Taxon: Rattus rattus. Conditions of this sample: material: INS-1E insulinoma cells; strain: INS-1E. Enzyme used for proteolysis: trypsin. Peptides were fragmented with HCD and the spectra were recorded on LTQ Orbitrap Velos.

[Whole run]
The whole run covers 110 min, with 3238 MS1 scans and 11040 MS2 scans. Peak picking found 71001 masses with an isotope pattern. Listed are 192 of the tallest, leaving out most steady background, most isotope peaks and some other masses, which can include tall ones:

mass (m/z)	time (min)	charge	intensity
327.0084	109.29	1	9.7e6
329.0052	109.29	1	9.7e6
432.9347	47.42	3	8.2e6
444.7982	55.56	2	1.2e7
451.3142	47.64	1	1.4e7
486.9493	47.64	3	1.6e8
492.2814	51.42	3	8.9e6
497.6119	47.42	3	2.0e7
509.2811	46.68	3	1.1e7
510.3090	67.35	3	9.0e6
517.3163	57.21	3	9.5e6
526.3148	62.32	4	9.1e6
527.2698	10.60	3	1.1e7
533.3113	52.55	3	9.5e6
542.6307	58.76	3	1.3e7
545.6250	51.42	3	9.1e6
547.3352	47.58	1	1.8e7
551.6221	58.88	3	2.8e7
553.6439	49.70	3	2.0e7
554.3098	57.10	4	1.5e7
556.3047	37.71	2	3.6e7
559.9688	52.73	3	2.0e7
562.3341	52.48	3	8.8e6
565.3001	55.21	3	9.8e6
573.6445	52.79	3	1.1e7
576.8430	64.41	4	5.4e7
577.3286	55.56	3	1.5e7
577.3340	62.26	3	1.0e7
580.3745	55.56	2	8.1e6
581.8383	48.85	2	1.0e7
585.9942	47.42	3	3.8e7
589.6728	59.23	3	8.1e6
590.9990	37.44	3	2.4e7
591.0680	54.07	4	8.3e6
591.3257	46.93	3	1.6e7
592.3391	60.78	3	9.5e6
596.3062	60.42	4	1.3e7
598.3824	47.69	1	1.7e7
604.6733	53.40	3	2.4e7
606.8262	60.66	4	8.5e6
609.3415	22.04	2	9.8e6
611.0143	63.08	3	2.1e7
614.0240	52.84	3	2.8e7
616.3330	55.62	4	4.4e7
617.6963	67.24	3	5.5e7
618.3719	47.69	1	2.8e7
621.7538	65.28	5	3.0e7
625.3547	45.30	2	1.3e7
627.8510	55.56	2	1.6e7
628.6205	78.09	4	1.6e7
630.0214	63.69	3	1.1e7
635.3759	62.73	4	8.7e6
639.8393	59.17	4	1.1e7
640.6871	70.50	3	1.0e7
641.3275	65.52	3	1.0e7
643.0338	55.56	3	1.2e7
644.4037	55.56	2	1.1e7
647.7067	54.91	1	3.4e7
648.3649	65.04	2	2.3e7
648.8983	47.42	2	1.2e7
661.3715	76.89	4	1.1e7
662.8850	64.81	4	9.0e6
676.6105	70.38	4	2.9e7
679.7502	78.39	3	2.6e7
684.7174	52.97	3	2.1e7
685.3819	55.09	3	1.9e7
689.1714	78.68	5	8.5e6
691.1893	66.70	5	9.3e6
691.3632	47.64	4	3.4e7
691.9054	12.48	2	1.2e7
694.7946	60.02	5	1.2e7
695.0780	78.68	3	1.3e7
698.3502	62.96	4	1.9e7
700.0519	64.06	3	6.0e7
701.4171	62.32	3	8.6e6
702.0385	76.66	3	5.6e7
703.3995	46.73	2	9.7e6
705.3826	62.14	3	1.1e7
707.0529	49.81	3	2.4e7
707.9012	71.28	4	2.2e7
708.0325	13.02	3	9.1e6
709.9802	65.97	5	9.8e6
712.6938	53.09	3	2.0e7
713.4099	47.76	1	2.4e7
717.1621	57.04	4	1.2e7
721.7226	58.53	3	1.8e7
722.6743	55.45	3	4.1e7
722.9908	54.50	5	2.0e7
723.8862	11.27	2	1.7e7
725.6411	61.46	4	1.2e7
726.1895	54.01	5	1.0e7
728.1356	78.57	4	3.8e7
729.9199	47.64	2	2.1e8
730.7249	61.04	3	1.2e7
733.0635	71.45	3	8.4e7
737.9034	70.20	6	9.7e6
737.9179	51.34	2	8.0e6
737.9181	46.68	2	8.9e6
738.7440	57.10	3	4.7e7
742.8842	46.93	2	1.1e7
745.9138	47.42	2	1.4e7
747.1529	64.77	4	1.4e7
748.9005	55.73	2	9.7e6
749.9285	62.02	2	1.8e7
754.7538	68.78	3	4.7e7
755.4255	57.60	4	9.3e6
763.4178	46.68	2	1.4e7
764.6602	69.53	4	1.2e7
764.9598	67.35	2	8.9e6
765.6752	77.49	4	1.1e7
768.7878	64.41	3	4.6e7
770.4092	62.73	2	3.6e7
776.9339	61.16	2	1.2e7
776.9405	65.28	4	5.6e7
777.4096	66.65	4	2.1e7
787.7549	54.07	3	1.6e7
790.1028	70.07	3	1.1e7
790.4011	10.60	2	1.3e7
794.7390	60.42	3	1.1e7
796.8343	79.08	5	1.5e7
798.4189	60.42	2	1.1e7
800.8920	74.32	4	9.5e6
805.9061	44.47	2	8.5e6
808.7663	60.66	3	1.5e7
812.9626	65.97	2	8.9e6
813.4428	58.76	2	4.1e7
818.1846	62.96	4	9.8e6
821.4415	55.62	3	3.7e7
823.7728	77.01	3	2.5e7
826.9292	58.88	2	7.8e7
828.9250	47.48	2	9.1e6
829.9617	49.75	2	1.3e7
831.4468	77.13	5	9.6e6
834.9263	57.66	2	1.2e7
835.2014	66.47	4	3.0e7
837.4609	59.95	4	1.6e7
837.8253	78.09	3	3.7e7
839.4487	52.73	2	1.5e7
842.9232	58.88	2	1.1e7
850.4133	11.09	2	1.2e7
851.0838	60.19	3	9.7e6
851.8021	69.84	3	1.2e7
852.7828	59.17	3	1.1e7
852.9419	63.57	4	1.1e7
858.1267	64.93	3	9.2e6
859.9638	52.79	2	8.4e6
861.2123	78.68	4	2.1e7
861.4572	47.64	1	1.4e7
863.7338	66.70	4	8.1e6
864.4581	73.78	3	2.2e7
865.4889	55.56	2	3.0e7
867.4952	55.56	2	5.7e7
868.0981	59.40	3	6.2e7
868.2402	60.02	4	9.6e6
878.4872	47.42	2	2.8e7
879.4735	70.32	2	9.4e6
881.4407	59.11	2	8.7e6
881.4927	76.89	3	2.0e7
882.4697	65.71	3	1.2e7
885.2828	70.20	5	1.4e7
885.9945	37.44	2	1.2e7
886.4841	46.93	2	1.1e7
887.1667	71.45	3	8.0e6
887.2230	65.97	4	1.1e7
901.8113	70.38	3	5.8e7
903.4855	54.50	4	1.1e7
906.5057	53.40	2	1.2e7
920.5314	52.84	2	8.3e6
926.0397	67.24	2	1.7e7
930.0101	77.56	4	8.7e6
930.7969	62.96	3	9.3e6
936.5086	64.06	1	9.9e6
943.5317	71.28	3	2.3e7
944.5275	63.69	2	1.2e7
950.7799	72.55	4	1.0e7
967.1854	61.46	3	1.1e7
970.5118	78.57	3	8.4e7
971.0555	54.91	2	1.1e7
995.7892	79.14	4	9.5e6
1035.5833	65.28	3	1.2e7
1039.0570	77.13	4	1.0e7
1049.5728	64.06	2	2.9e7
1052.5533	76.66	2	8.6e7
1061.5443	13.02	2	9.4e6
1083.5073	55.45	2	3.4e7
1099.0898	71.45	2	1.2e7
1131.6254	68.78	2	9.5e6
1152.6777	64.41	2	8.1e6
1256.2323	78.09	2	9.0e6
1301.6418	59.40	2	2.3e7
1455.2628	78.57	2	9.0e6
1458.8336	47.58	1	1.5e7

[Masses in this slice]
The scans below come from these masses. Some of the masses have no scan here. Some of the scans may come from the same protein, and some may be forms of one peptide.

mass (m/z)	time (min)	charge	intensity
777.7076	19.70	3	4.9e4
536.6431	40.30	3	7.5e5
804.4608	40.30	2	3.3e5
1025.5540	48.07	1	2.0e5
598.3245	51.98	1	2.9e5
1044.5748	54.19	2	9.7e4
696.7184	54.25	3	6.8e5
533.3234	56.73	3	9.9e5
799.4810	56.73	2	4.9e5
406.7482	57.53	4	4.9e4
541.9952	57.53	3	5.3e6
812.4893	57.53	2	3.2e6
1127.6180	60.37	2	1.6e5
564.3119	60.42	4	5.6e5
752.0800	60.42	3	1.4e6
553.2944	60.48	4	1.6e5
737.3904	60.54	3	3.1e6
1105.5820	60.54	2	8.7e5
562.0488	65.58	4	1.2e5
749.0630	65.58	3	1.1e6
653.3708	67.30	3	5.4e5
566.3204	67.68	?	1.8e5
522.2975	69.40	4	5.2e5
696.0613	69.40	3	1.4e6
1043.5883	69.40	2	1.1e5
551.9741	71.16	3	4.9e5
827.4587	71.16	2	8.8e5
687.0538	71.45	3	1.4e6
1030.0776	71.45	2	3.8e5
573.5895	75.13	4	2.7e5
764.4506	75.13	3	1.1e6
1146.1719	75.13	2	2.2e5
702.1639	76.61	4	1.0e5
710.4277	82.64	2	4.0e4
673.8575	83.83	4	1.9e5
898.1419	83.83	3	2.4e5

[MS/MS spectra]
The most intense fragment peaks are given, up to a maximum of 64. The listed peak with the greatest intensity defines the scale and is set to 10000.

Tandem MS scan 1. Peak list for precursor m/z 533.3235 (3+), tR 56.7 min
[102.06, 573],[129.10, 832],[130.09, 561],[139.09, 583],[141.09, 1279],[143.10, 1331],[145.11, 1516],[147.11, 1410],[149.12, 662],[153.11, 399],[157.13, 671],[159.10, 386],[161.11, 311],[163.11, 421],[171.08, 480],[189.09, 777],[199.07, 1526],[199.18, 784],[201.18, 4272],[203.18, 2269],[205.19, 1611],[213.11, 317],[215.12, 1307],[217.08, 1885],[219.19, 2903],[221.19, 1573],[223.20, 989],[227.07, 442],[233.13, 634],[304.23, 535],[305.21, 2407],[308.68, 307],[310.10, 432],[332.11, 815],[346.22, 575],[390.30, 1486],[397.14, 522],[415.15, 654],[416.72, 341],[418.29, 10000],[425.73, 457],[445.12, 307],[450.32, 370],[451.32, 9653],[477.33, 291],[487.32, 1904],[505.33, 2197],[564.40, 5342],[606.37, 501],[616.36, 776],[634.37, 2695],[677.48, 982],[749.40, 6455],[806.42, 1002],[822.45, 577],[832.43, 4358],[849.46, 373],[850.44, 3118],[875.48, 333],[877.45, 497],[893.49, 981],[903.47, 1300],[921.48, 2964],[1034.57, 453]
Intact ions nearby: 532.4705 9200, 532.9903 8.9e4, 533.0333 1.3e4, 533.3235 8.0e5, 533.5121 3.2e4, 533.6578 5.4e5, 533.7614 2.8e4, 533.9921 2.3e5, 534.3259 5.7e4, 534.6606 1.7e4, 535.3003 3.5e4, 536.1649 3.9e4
Possible sequences: {"(+304.21)-ISEDTAILK(+304.21)": "99%"}
Peak assignments:
* 451.32 = y1
* 564.40 = y2
* 677.48 = y3
* 418.29 = b1
* 505.33 = b2
* 634.37 = b3
* 749.40 = b4
* 850.44 = b5
* 921.48 = b6
* 1034.57 = b7
* 487.32 = b2-H2O
* 616.36 = b3-H2O
* 832.43 = b5-H2O
* 903.47 = b6-H2O
* 390.30 = a1
* 477.33 = a2
* 606.37 = a3
* 822.45 = a5
* 893.49 = a6
* 189.09 = internal SE-CO
* 199.07 = internal SE-H2O
* 217.08 = internal SE
* 332.11 = internal SED
* 102.06 = E immonium
* 305.21 = cleaved tag

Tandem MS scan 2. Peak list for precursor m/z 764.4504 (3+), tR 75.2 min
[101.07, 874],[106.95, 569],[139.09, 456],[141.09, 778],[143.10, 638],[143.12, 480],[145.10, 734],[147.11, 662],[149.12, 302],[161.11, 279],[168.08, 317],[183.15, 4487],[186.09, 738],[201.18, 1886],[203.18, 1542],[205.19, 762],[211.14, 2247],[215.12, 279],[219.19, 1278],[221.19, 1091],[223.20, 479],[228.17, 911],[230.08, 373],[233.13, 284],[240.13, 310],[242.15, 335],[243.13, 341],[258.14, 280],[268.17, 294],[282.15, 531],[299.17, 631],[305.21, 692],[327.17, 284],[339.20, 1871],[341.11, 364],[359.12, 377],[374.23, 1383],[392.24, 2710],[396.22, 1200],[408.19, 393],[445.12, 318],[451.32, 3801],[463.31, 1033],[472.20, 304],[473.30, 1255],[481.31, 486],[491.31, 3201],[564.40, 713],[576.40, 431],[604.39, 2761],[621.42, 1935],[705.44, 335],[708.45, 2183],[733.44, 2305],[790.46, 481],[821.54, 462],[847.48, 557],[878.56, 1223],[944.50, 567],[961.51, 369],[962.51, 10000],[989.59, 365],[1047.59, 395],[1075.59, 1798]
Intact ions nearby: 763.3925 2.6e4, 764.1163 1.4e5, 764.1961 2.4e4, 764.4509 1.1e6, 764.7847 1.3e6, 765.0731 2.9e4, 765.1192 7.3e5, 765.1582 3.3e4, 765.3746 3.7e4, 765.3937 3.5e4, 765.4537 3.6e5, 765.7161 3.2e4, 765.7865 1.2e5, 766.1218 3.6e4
Possible sequences: {"(+304.21)-SVLEGGDIPLQGLSGLK(+304.21)": "99%"}
Peak assignments:
* 451.32 = y1
* 564.40 = y2
* 621.42 = y3
* 708.45 = y4
* 821.54 = y5
* 878.56 = y6
* 392.24 = b1
* 491.31 = b2
* 604.39 = b3
* 733.44 = b4
* 790.46 = b5
* 847.48 = b6
* 962.51 = b7
* 1075.59 = b8
* 989.59 = y7-NH3
* 473.30 = b2-H2O
* 944.50 = b7-H2O
* 463.31 = a2
* 576.40 = a3
* 705.44 = a4
* 1047.59 = a8
* 183.15 = internal IP-CO
* 186.09 = internal QG
* 211.14 = internal IP
* 230.08 = internal GGD
* 240.13 = internal GLS-H2O
* 242.15 = internal LQ
* 243.13 = internal LE
* 258.14 = internal GLS
* 299.17 = internal LQG
* 339.20 = internal PLQ
* 359.12 = internal EGGD
* 396.22 = internal PLQG
* 101.07 = Q immonium
* 305.21 = cleaved tag

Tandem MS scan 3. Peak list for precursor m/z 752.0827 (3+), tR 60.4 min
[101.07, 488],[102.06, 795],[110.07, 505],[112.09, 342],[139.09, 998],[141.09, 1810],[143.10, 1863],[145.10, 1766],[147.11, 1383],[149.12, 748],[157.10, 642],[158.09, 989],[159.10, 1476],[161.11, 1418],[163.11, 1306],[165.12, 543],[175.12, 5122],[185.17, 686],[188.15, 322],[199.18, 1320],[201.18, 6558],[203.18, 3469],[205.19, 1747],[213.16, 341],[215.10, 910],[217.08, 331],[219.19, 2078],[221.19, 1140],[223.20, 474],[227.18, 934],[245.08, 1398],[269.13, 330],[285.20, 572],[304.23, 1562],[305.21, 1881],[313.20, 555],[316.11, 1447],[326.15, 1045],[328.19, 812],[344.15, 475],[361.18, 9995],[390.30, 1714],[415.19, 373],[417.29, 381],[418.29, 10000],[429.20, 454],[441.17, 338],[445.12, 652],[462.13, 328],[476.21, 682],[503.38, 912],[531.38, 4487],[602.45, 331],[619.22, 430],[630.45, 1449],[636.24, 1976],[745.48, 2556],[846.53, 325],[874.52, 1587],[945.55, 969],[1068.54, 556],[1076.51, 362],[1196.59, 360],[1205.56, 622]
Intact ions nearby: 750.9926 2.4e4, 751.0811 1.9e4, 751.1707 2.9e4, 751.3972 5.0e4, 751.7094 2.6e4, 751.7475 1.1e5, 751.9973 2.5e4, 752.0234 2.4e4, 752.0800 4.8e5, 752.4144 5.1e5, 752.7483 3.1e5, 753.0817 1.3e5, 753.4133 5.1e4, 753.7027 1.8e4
Possible sequences: {"(+304.21)-LLVDEAIQK(+304.21)C(+57.02)DGER": "99%"}
Peak assignments:
* 175.12 = y1
* 361.18 = y3
* 476.21 = y4
* 636.24 = y5
* 1068.54 = y6
* 1196.59 = y7
* 418.29 = b1
* 531.38 = b2
* 630.45 = b3
* 745.48 = b4
* 874.52 = b5
* 945.55 = b6
* 158.09 = y1-NH3
* 619.22 = y5-NH3
* 390.30 = a1
* 503.38 = a2
* 602.45 = a3
* 846.53 = a5
* 185.17 = internal LV-CO
* 213.16 = internal LV
* 215.10 = internal VD
* 217.08 = internal DE-CO
* 245.08 = internal DE
* 316.11 = internal DEA
* 328.19 = internal LVD
* 344.15 = internal VDE
* 415.19 = internal VDEA
* 429.20 = internal DEAI
* 462.13 = internal C(+57.02)DGE
* 101.07 = Q immonium
* 102.06 = E immonium
* 112.09 = R-NH3 immonium
* 305.21 = cleaved tag

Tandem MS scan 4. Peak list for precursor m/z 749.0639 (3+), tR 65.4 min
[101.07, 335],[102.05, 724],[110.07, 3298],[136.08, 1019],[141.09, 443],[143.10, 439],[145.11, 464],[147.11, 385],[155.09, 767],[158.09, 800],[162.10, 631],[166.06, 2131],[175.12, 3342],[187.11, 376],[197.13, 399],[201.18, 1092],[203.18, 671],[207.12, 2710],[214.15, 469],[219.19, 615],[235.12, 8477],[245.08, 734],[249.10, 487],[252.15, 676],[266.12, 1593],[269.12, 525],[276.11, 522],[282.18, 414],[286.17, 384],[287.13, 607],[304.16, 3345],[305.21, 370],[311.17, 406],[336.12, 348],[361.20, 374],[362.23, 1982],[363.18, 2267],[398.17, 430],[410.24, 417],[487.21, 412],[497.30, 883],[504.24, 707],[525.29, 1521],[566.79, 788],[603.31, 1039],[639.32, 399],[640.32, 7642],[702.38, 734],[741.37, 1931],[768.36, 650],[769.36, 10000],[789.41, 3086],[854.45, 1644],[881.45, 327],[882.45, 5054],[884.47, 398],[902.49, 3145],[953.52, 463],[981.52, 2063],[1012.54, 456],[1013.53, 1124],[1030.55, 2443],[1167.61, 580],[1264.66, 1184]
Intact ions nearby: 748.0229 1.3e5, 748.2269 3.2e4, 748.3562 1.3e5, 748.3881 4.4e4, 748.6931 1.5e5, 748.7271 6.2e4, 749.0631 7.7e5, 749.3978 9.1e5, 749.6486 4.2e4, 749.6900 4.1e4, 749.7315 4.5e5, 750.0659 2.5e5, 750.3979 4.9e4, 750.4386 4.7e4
Possible sequences: {"(+304.21)-GYDELVPHQISVVAEER": "99%"}
Peak assignments:
* 175.12 = y1
* 304.16 = y2
* 504.24 = y4
* 603.31 = y5
* 702.38 = y6
* 789.41 = y7
* 902.49 = y8
* 1030.55 = y9
* 1167.61 = y10
* 1264.66 = y11
* 362.23 = b1
* 525.29 = b2
* 640.32 = b3
* 769.36 = b4
* 882.45 = b5
* 981.52 = b6
* 158.09 = y1-NH3
* 287.13 = y2-NH3
* 487.21 = y4-NH3
* 1012.54 = y9-H2O
* 1013.53 = y9-NH3
* 497.30 = a2
* 741.37 = a4
* 854.45 = a5
* 953.52 = a6
* 187.11 = internal SV
* 197.13 = internal VP
* 207.12 = internal PH-CO
* 235.12 = internal PH
* 245.08 = internal DE
* 266.12 = internal HQ
* 286.17 = internal SVV
* 363.18 = internal PHQ
* 101.07 = Q immonium
* 102.05 = E immonium
* 110.07 = H immonium
* 136.08 = Y immonium
* 305.21 = cleaved tag

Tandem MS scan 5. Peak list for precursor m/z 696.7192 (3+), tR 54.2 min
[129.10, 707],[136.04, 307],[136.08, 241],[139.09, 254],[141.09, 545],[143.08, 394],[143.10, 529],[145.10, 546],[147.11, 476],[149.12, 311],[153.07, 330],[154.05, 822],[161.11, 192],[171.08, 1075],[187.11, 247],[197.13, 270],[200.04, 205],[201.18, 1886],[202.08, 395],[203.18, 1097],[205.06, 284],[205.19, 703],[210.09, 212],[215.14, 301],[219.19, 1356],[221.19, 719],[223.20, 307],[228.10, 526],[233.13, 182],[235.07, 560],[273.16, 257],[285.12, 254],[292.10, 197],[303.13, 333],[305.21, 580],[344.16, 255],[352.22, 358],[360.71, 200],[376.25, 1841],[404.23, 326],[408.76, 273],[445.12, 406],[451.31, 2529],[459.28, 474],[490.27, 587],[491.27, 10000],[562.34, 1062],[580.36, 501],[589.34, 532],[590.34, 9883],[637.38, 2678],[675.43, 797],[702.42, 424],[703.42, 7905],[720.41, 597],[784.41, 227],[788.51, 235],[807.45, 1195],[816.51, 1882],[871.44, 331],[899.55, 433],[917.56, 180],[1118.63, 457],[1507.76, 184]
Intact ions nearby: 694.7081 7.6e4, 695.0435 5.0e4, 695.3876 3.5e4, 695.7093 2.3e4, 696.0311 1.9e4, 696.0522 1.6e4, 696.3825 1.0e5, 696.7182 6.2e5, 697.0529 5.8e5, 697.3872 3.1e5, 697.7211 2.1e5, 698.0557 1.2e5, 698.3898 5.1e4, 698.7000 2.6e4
Possible sequences: {"(+304.21)-ADVIITSGGVSM(+15.99)GEK(+304.21)": "99%"}
Peak assignments:
* 451.31 = y1
* 580.36 = y2
* 637.38 = y3
* 784.41 = y4
* 871.44 = y5
* 376.25 = b1
* 491.27 = b2
* 590.34 = b3
* 703.42 = b4
* 816.51 = b5
* 917.56 = b6
* 1118.63 = b9
* 720.41 = y4-CH4SO
* 807.45 = y5-CH4SO
* 899.55 = b6-H2O
* 562.34 = a3
* 675.43 = a4
* 788.51 = a5
* 187.11 = internal VS
* 197.13 = internal IT-H2O
* 202.08 = internal SGG
* 205.06 = internal M(+15.99)G
* 215.14 = internal IT
* 235.07 = internal SM(+15.99)
* 292.10 = internal SM(+15.99)G
* 303.13 = internal TSGG
* 305.21 = cleaved tag

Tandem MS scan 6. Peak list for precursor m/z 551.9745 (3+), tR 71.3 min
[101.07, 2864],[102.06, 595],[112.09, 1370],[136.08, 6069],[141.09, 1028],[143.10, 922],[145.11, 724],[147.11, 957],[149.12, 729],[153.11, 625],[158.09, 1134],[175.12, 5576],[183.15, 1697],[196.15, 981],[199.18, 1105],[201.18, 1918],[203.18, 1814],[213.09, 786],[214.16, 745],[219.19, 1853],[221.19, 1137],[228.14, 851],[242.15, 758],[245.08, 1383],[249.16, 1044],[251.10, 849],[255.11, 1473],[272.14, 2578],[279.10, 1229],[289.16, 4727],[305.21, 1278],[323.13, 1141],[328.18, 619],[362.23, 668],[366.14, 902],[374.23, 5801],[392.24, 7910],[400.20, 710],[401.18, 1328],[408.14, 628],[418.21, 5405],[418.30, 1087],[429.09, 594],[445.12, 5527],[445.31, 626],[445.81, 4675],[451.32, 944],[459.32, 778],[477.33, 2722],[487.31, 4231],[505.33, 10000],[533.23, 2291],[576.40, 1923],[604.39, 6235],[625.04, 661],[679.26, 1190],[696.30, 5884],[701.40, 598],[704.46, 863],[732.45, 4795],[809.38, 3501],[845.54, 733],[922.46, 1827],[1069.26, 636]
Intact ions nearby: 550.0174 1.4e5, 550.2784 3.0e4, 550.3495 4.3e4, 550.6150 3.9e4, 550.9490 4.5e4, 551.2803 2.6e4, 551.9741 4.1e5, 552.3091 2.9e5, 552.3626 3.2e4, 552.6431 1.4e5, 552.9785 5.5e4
Possible sequences: {"(+304.21)-SLVQIIYDENR": "65%", "(+304.21)-SIVQIIYDENR": "35%"}
Peak assignments (best match):
* 175.12 = y1
* 289.16 = y2
* 418.21 = y3
* 533.23 = y4
* 696.30 = y5
* 809.38 = y6
* 922.46 = y7
* 392.24 = b1
* 505.33 = b2
* 604.39 = b3
* 732.45 = b4
* 845.54 = b5
* 158.09 = y1-NH3
* 272.14 = y2-NH3
* 400.20 = y3-H2O
* 401.18 = y3-NH3
* 679.26 = y5-NH3
* 487.31 = b2-H2O
* 477.33 = a2
* 576.40 = a3
* 704.46 = a4
* 214.16 = internal QI-CO
* 228.14 = internal VQ
* 242.15 = internal QI
* 245.08 = internal DE
* 251.10 = internal YD-CO
* 279.10 = internal YD
* 408.14 = internal YDE
* 101.07 = Q immonium
* 102.06 = E immonium
* 112.09 = R-NH3 immonium
* 136.08 = Y immonium
* 305.21 = cleaved tag

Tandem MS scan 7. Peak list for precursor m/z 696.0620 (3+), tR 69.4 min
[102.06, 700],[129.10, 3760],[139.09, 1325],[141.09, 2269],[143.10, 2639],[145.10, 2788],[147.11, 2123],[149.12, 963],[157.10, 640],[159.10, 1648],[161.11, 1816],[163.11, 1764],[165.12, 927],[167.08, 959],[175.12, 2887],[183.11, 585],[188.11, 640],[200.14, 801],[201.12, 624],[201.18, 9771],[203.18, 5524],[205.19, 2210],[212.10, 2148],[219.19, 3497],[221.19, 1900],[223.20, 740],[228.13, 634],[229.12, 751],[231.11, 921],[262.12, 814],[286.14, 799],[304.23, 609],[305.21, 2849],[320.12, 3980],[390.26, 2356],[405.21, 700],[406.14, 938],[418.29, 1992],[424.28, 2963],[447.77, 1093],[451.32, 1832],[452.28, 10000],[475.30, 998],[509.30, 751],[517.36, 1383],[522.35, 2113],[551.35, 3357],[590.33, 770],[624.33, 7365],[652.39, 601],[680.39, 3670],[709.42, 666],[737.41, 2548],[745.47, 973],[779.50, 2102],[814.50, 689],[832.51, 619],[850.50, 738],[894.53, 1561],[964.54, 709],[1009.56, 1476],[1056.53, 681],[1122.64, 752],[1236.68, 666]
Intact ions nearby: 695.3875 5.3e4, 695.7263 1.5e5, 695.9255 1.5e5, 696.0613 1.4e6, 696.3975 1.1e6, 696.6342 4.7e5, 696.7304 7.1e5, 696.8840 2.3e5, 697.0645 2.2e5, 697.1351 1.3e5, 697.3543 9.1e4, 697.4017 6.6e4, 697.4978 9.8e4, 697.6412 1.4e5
Possible sequences: {"(+304.21)-FGDLLNIDDTAK(+304.21)R": "99%"}
Peak assignments:
* 175.12 = y1
* 779.50 = y4
* 390.26 = y4++
* 894.53 = y5
* 447.77 = y5++
* 1009.56 = y6
* 1122.64 = y7
* 1236.68 = y8
* 452.28 = b1
* 509.30 = b2
* 624.33 = b3
* 737.41 = b4
* 850.50 = b5
* 964.54 = b6
* 424.28 = a1
* 709.42 = a4
* 286.14 = internal GDL
* 305.21 = cleaved tag

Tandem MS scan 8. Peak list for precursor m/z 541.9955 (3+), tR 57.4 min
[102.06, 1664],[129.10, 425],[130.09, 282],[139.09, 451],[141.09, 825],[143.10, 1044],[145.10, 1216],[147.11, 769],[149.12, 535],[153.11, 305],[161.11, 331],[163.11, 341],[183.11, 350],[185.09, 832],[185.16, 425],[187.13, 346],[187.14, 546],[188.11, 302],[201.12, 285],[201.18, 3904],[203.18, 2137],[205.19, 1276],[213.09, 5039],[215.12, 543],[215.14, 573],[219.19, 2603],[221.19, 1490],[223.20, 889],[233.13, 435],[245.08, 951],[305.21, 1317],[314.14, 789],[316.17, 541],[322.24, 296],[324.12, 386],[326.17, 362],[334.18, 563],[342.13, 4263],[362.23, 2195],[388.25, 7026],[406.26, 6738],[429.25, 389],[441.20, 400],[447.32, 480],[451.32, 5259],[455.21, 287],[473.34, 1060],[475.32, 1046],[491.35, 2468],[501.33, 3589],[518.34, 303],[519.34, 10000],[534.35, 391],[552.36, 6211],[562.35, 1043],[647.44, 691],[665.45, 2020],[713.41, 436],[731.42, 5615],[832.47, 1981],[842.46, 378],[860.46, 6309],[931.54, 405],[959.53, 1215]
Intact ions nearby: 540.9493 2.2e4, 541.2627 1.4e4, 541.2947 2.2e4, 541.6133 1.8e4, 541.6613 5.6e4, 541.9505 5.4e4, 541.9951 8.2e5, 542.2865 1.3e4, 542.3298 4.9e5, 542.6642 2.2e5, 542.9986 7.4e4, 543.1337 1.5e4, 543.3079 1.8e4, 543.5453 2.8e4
Possible sequences: {"(+304.21)-TLPDEVLTK(+304.21)": "99%"}
Peak assignments:
* 451.32 = y1
* 552.36 = y2
* 665.45 = y3
* 406.26 = b1
* 519.34 = b2
* 731.42 = b4
* 860.46 = b5
* 959.53 = b6
* 534.35 = y2-H2O
* 647.44 = y3-H2O
* 501.33 = b2-H2O
* 713.41 = b4-H2O
* 842.46 = b5-H2O
* 491.35 = a2
* 832.47 = a5
* 931.54 = a6
* 185.09 = internal PD-CO
* 187.14 = internal LT-CO
* 213.09 = internal PD
* 215.14 = internal LT
* 245.08 = internal DE
* 324.12 = internal PDE-H2O
* 326.17 = internal LPD
* 342.13 = internal PDE
* 441.20 = internal PDEV
* 455.21 = internal LPDE
* 102.06 = E immonium
* 305.21 = cleaved tag

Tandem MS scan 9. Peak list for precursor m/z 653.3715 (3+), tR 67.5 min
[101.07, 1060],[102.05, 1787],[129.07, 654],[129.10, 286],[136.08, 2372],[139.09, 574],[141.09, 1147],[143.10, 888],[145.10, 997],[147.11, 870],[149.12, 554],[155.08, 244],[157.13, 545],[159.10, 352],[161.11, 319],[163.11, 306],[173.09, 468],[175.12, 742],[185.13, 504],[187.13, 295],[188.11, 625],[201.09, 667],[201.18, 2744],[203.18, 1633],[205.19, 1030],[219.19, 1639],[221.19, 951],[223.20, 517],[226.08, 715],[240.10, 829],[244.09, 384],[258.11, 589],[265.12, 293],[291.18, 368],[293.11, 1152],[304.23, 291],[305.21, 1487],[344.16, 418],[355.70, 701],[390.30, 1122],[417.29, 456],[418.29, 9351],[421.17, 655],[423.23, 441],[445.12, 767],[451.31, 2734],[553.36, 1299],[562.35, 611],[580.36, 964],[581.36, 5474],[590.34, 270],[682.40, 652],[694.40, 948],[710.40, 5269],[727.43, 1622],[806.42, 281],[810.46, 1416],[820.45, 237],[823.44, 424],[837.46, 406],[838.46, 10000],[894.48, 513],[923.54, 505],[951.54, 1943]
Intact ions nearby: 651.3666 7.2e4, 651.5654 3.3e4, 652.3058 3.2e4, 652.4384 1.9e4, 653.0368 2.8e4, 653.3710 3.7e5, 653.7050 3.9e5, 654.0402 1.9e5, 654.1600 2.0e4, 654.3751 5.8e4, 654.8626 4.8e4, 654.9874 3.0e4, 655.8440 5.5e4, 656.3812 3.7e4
Possible sequences: {"(+304.21)-LYEQILAENEK(+304.21)": "99%"}
Peak assignments:
* 451.31 = y1
* 580.36 = y2
* 694.40 = y3
* 823.44 = y4
* 894.48 = y5
* 418.29 = b1
* 581.36 = b2
* 710.40 = b3
* 838.46 = b4
* 951.54 = b5
* 562.35 = y2-H2O
* 806.42 = y4-NH3
* 820.45 = b4-H2O
* 390.30 = a1
* 553.36 = a2
* 682.40 = a3
* 810.46 = a4
* 923.54 = a5
* 157.13 = internal LA-CO
* 173.09 = internal AE-CO
* 185.13 = internal LA
* 201.09 = internal AE
* 226.08 = internal EN-H2O
* 240.10 = internal EQ-H2O
* 244.09 = internal EN
* 258.11 = internal EQ
* 265.12 = internal YE-CO
* 293.11 = internal YE
* 421.17 = internal YEQ
* 101.07 = Q immonium
* 102.05 = E immonium
* 136.08 = Y immonium
* 305.21 = cleaved tag

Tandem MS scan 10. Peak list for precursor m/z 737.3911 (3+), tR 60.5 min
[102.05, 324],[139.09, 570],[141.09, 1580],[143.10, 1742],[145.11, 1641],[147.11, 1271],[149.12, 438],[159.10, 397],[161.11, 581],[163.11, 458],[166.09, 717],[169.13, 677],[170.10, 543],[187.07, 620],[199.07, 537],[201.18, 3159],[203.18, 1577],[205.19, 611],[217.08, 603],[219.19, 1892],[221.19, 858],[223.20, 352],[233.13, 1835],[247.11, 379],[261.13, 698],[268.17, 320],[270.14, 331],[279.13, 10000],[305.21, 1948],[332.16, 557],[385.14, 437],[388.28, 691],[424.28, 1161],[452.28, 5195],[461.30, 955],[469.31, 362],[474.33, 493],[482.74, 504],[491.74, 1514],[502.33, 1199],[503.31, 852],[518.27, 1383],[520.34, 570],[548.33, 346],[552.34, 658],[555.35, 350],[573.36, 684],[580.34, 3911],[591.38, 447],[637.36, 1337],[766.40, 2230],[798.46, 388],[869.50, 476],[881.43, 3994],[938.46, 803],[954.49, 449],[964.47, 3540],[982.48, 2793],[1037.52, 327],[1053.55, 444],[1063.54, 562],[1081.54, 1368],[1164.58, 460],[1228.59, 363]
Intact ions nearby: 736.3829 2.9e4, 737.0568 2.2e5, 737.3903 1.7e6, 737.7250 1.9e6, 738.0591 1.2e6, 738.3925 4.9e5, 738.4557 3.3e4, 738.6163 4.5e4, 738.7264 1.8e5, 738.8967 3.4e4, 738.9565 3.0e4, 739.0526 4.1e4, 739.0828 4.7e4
Possible sequences: {"(+304.21)-FQGEDTVM(+15.99)IASK(+304.21)PY": "99%"}
Peak assignments:
* 279.13 = y2
* 798.46 = y4
* 869.50 = y5
* 452.28 = b1
* 580.34 = b2
* 637.36 = b3
* 766.40 = b4
* 881.43 = b5
* 982.48 = b6
* 1081.54 = b7
* 1228.59 = b8
* 261.13 = y2-H2O
* 964.47 = b6-H2O
* 1063.54 = b7-H2O
* 1164.58 = b8-CH4SO
* 424.28 = a1
* 552.34 = a2
* 954.49 = a6
* 1053.55 = a7
* 187.07 = internal GE
* 199.07 = internal DT-H2O
* 217.08 = internal DT
* 247.11 = internal VM(+15.99)
* 332.16 = internal M(+15.99)IA
* 502.33 = internal SK(+304.21)-H2O
* 520.34 = internal SK(+304.21)
* 573.36 = internal ASK(+304.21)-H2O
* 591.38 = internal ASK(+304.21)
* 102.05 = E immonium
* 305.21 = cleaved tag

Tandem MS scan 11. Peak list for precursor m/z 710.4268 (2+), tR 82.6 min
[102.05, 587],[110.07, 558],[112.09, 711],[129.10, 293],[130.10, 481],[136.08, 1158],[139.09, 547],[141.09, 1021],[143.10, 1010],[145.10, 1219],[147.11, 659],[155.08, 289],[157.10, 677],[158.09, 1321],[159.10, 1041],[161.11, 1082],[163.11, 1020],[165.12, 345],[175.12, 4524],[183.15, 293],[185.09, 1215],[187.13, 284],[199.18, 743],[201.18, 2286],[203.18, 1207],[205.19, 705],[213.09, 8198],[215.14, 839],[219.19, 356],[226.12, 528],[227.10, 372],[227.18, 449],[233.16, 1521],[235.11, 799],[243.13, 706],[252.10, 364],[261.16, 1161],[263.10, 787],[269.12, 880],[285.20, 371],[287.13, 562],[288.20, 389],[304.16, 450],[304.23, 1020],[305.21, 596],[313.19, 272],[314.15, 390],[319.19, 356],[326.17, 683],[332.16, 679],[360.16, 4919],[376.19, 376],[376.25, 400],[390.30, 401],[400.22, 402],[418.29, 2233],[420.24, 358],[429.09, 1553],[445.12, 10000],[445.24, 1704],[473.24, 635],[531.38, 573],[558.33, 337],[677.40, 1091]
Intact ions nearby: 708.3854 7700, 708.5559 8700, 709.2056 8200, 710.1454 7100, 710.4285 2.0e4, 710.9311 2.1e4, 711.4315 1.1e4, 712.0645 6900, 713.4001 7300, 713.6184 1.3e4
Possible sequences: {"(+304.21)-LLPDFLLER": "99%"}
Peak assignments:
* 175.12 = y1
* 304.16 = y2
* 677.40 = y5
* 445.24 = y7++
* 418.29 = b1
* 531.38 = b2
* 158.09 = y1-NH3
* 287.13 = y2-NH3
* 400.22 = y3-NH3
* 390.30 = a1
* 102.05 = E immonium
* 112.09 = R-NH3 immonium
* 305.21 = cleaved tag

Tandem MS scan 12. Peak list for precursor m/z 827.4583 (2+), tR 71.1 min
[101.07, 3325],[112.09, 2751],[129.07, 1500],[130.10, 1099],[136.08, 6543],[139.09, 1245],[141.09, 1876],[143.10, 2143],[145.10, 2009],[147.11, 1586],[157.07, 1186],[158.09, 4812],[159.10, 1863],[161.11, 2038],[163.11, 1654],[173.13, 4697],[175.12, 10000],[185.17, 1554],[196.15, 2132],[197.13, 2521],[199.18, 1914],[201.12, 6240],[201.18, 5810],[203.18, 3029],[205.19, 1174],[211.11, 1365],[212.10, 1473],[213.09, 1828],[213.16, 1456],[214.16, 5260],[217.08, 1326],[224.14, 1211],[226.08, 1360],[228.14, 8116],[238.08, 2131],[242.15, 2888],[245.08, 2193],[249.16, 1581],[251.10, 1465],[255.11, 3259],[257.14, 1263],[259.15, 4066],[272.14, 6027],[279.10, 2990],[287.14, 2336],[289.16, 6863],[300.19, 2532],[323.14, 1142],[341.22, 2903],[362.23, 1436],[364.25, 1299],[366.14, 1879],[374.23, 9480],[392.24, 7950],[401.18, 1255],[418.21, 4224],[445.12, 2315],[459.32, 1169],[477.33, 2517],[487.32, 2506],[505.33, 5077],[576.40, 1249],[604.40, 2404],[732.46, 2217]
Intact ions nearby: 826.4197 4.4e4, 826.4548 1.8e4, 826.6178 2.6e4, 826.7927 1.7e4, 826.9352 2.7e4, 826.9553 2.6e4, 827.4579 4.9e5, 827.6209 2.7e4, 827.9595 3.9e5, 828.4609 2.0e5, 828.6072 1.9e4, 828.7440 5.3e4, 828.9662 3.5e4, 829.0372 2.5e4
Possible sequences: {"(+304.21)-SLVQIIYDENR": "65%", "(+304.21)-SIVQIIYDENR": "35%"}
Peak assignments (best match):
* 175.12 = y1
* 289.16 = y2
* 418.21 = y3
* 392.24 = b1
* 505.33 = b2
* 604.40 = b3
* 732.46 = b4
* 158.09 = y1-NH3
* 272.14 = y2-NH3
* 401.18 = y3-NH3
* 487.32 = b2-H2O
* 364.25 = a1
* 477.33 = a2
* 576.40 = a3
* 341.22 = internal LVQ
* 101.07 = Q immonium
* 112.09 = R-NH3 immonium
* 136.08 = Y immonium

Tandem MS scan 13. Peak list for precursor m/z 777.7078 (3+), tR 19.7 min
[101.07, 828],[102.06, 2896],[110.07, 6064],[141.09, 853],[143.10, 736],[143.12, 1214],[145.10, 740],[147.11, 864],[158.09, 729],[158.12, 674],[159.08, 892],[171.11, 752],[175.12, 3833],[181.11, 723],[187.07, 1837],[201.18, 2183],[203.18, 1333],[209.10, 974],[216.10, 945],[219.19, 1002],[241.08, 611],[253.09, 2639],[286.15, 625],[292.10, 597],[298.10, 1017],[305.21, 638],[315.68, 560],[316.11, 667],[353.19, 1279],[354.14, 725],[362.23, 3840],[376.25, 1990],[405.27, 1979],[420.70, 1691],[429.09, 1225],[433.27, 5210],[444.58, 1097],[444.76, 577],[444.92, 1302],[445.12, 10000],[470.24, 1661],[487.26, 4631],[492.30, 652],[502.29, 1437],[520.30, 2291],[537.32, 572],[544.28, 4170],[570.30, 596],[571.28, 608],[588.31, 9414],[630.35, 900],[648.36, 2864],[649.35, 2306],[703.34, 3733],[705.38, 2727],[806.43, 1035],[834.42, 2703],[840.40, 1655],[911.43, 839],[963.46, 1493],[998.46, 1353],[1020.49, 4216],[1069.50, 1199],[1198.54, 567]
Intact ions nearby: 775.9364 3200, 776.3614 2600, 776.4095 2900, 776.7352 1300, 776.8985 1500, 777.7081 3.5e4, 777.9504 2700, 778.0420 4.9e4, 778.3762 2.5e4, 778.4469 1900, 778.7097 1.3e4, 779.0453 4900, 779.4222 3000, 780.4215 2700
Possible sequences: {"(+304.21)-GASQGEEGLEASAHDTPSQR": "99%"}
Peak assignments:
* 175.12 = y1
* 487.26 = y4
* 588.31 = y5
* 703.34 = y6
* 840.40 = y7
* 420.70 = y7++
* 911.43 = y8
* 998.46 = y9
* 1069.50 = y10
* 1198.54 = y11
* 362.23 = b1
* 433.27 = b2
* 520.30 = b3
* 648.36 = b4
* 705.38 = b5
* 834.42 = b6
* 963.46 = b7
* 1020.49 = b8
* 158.09 = y1-NH3
* 286.15 = y2-NH3
* 470.24 = y4-NH3
* 570.30 = y5-H2O
* 571.28 = y5-NH3
* 502.29 = b3-H2O
* 630.35 = b4-H2O
* 405.27 = a2
* 492.30 = a3
* 806.43 = a6
* 143.12 = internal GL-CO
* 159.08 = internal AS
* 171.11 = internal GL
* 181.11 = internal AH-CO
* 187.07 = internal GE
* 209.10 = internal AH
* 216.10 = internal SQ
* 253.09 = internal HD
* 298.10 = internal GEE-H2O
* 316.11 = internal GEE
* 354.14 = internal HDT
* 101.07 = Q immonium
* 102.06 = E immonium
* 110.07 = H immonium
* 305.21 = cleaved tag

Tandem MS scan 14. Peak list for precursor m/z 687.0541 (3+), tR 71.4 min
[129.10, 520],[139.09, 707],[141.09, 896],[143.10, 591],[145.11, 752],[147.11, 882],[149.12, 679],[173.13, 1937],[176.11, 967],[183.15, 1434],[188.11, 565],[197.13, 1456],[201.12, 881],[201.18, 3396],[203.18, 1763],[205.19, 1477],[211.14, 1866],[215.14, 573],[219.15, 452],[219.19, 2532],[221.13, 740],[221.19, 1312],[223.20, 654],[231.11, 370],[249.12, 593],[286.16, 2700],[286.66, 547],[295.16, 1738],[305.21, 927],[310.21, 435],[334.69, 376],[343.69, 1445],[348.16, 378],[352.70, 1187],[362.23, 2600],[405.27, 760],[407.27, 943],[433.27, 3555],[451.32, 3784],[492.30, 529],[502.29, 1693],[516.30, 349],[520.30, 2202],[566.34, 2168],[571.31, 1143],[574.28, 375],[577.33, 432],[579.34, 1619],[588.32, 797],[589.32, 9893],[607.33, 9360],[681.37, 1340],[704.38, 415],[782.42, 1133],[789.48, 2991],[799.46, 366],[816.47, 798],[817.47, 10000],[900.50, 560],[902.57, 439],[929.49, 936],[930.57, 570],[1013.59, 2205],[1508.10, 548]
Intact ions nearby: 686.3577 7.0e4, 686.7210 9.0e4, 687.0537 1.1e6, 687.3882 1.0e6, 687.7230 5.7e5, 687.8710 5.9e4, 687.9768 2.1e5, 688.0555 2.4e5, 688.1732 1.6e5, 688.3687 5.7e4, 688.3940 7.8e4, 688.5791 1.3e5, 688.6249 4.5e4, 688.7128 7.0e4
Possible sequences: {"(+304.21)-GASSPLITVFTDDK(+304.21)": "99%"}
Peak assignments:
* 451.32 = y1
* 566.34 = y2
* 681.37 = y3
* 782.42 = y4
* 929.49 = y5
* 362.23 = b1
* 433.27 = b2
* 520.30 = b3
* 607.33 = b4
* 704.38 = b5
* 817.47 = b6
* 502.29 = b3-H2O
* 589.32 = b4-H2O
* 799.46 = b6-H2O
* 1013.59 = b8-H2O
* 405.27 = a2
* 492.30 = a3
* 579.34 = a4
* 789.48 = a6
* 173.13 = internal TV-CO
* 183.15 = internal PL-CO
* 197.13 = internal IT-H2O
* 201.12 = internal TV
* 211.14 = internal PL
* 215.14 = internal IT
* 221.13 = internal FT-CO
* 231.11 = internal FT-H2O
* 249.12 = internal FT
* 305.21 = cleaved tag

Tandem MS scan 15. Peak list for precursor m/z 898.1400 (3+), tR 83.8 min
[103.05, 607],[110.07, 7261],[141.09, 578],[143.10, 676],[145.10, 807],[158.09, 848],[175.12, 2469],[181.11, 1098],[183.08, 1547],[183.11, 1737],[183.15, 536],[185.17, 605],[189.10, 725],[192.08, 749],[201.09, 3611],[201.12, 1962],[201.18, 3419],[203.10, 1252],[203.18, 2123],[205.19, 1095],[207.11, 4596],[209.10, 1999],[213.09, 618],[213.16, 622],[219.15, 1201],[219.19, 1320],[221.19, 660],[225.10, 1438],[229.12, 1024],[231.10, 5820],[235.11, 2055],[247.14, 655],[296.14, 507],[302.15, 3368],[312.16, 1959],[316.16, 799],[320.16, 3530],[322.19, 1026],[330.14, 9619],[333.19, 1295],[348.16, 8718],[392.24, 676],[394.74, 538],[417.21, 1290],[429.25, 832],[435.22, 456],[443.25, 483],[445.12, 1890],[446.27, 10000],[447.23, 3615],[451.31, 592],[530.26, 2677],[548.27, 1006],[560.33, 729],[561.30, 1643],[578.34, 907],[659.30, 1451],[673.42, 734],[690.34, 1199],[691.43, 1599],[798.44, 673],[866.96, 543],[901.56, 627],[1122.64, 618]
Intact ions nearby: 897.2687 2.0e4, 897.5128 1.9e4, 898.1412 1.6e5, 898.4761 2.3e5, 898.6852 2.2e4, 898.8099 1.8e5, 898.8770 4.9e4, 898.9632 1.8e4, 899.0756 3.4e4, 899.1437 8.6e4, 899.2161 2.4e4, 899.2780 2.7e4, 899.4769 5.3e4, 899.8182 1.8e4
Possible sequences: {"(+42.01)-ASFVTEVLAHSGSLEK(+304.21)EDLGTR": "99%"}
Peak assignments:
* 175.12 = y1
* 333.19 = y3
* 446.27 = y4
* 561.30 = y5
* 690.34 = y6
* 1122.64 = y7
* 798.44 = y12++
* 866.96 = y13++
* 201.09 = b2
* 348.16 = b3
* 447.23 = b4
* 548.27 = b5
* 158.09 = y1-NH3
* 316.16 = y3-NH3
* 429.25 = y4-NH3
* 183.08 = b2-H2O
* 330.14 = b3-H2O
* 530.26 = b5-H2O
* 659.30 = b6-H2O
* 320.16 = a3
* 181.11 = internal AH-CO
* 183.11 = internal VT-H2O
* 185.17 = internal VL-CO
* 201.12 = internal VT
* 203.10 = internal TE-CO
* 207.11 = internal SF-CO
* 209.10 = internal AH
* 213.09 = internal TE-H2O
* 213.16 = internal VL
* 219.15 = internal FV-CO
* 225.10 = internal HS
* 229.12 = internal EV
* 231.10 = internal TE
* 235.11 = internal SF
* 247.14 = internal FV
* 296.14 = internal AHS
* 322.19 = internal LAH
* 435.22 = internal SFVT
* 443.25 = internal TEVL
* 110.07 = H immonium

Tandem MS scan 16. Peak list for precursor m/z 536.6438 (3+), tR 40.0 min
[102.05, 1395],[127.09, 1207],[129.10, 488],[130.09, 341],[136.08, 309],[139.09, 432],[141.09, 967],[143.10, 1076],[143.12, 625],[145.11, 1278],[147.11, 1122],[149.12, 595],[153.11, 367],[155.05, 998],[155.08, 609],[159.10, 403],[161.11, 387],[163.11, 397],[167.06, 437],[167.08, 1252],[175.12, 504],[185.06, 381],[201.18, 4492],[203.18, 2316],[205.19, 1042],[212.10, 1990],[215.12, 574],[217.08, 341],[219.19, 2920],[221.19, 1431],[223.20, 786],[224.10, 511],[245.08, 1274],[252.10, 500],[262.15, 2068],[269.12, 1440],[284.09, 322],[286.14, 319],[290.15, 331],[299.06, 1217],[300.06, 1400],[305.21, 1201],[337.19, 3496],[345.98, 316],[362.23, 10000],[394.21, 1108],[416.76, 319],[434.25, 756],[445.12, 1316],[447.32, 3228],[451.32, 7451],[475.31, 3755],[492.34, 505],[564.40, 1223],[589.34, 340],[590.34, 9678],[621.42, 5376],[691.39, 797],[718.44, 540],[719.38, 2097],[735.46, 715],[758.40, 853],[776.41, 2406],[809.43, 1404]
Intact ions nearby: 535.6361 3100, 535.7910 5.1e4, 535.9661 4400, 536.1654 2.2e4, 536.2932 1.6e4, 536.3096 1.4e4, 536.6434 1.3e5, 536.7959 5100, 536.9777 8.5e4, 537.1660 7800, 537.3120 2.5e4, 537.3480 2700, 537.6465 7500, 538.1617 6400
Possible sequences: {"(+304.21)-GIDEGPNGLK(+304.21)": "99%"}
Peak assignments:
* 451.32 = y1
* 564.40 = y2
* 621.42 = y3
* 735.46 = y4
* 416.76 = y5++
* 362.23 = b1
* 475.31 = b2
* 590.34 = b3
* 719.38 = b4
* 776.41 = b5
* 718.44 = y4-NH3
* 758.40 = b5-H2O
* 447.32 = a2
* 691.39 = a4
* 127.09 = internal GP-CO
* 155.08 = internal GP
* 212.10 = internal PN
* 217.08 = internal DE-CO
* 245.08 = internal DE
* 269.12 = internal GPN
* 102.05 = E immonium
* 305.21 = cleaved tag

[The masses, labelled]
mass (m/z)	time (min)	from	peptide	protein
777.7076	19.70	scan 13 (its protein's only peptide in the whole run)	(+304.21)-GASQGEEGLEASAHDTPSQR	Slc4a8 (rests on one peptide)
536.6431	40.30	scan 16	(+304.21)-GIDEGPNGLK(+304.21)	Gpd1
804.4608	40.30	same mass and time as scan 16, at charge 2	(+304.21)-GIDEGPNGLK(+304.21)	Gpd1
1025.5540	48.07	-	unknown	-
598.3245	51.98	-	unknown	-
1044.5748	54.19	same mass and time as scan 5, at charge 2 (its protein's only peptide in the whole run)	(+304.21)-ADVIITSGGVSM(+15.99)GEK(+304.21)	Gphn (rests on one peptide)
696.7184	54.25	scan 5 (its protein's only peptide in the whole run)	(+304.21)-ADVIITSGGVSM(+15.99)GEK(+304.21)	Gphn (rests on one peptide)
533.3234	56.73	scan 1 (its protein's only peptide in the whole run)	(+304.21)-ISEDTAILK(+304.21)	KIAA0319 like (A0A8I6APE1) (rests on one peptide)
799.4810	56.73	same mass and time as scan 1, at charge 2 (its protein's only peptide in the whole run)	(+304.21)-ISEDTAILK(+304.21)	KIAA0319 like (A0A8I6APE1) (rests on one peptide)
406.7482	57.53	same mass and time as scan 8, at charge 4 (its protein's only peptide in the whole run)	(+304.21)-TLPDEVLTK(+304.21)	Api5 (rests on one peptide)
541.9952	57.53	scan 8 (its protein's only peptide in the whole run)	(+304.21)-TLPDEVLTK(+304.21)	Api5 (rests on one peptide)
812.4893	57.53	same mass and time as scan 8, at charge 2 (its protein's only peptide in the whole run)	(+304.21)-TLPDEVLTK(+304.21)	Api5 (rests on one peptide)
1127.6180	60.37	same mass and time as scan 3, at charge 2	(+304.21)-LLVDEAIQK(+304.21)C(+57.02)DGER	Sars1
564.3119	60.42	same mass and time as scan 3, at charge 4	(+304.21)-LLVDEAIQK(+304.21)C(+57.02)DGER	Sars1
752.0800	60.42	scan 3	(+304.21)-LLVDEAIQK(+304.21)C(+57.02)DGER	Sars1
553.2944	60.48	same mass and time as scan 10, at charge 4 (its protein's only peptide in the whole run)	(+304.21)-FQGEDTVM(+15.99)IASK(+304.21)PY	Kif5b (rests on one peptide)
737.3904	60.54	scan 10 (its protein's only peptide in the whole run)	(+304.21)-FQGEDTVM(+15.99)IASK(+304.21)PY	Kif5b (rests on one peptide)
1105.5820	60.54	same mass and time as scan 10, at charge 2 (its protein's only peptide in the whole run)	(+304.21)-FQGEDTVM(+15.99)IASK(+304.21)PY	Kif5b (rests on one peptide)
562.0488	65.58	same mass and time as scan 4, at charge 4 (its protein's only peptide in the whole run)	(+304.21)-GYDELVPHQISVVAEER	Agl (rests on one peptide)
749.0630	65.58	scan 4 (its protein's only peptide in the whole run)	(+304.21)-GYDELVPHQISVVAEER	Agl (rests on one peptide)
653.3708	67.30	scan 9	(+304.21)-LYEQILAENEK(+304.21)	Ppp1r12a
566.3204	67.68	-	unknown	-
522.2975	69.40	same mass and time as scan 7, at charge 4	(+304.21)-FGDLLNIDDTAK(+304.21)R	Sorbs1
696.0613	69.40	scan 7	(+304.21)-FGDLLNIDDTAK(+304.21)R	Sorbs1
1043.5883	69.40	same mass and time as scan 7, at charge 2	(+304.21)-FGDLLNIDDTAK(+304.21)R	Sorbs1
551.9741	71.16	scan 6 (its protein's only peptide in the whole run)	(+304.21)-SLVQIIYDENR (I or L uncertain)	Ncor2 (rests on one peptide)
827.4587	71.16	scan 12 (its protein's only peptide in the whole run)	(+304.21)-SLVQIIYDENR (I or L uncertain)	Ncor2 (rests on one peptide)
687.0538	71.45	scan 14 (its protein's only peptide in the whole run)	(+304.21)-GASSPLITVFTDDK(+304.21)	Nomo1 (rests on one peptide)
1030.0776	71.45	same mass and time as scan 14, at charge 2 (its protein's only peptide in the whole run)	(+304.21)-GASSPLITVFTDDK(+304.21)	Nomo1 (rests on one peptide)
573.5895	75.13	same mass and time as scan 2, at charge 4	(+304.21)-SVLEGGDIPLQGLSGLK(+304.21)	Sorbs1
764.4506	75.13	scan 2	(+304.21)-SVLEGGDIPLQGLSGLK(+304.21)	Sorbs1
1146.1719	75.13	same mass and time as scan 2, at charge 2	(+304.21)-SVLEGGDIPLQGLSGLK(+304.21)	Sorbs1
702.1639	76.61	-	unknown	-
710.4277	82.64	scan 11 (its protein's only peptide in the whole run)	(+304.21)-LLPDFLLER	Ifrd2 (rests on one peptide)
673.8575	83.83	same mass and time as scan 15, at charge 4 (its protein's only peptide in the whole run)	(+42.01)-ASFVTEVLAHSGSLEK(+304.21)EDLGTR	Zw10 (rests on one peptide)
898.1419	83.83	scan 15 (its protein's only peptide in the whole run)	(+42.01)-ASFVTEVLAHSGSLEK(+304.21)EDLGTR	Zw10 (rests on one peptide)

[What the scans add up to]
- Scans 2 and 7: 2 peptides of Sorbin and SH3 domain containing 1 (Sorbs1, A0ABK0LDC1, Rattus norvegicus). These scans cover residues 513-529 and 1095-1107 of its 1623 residues.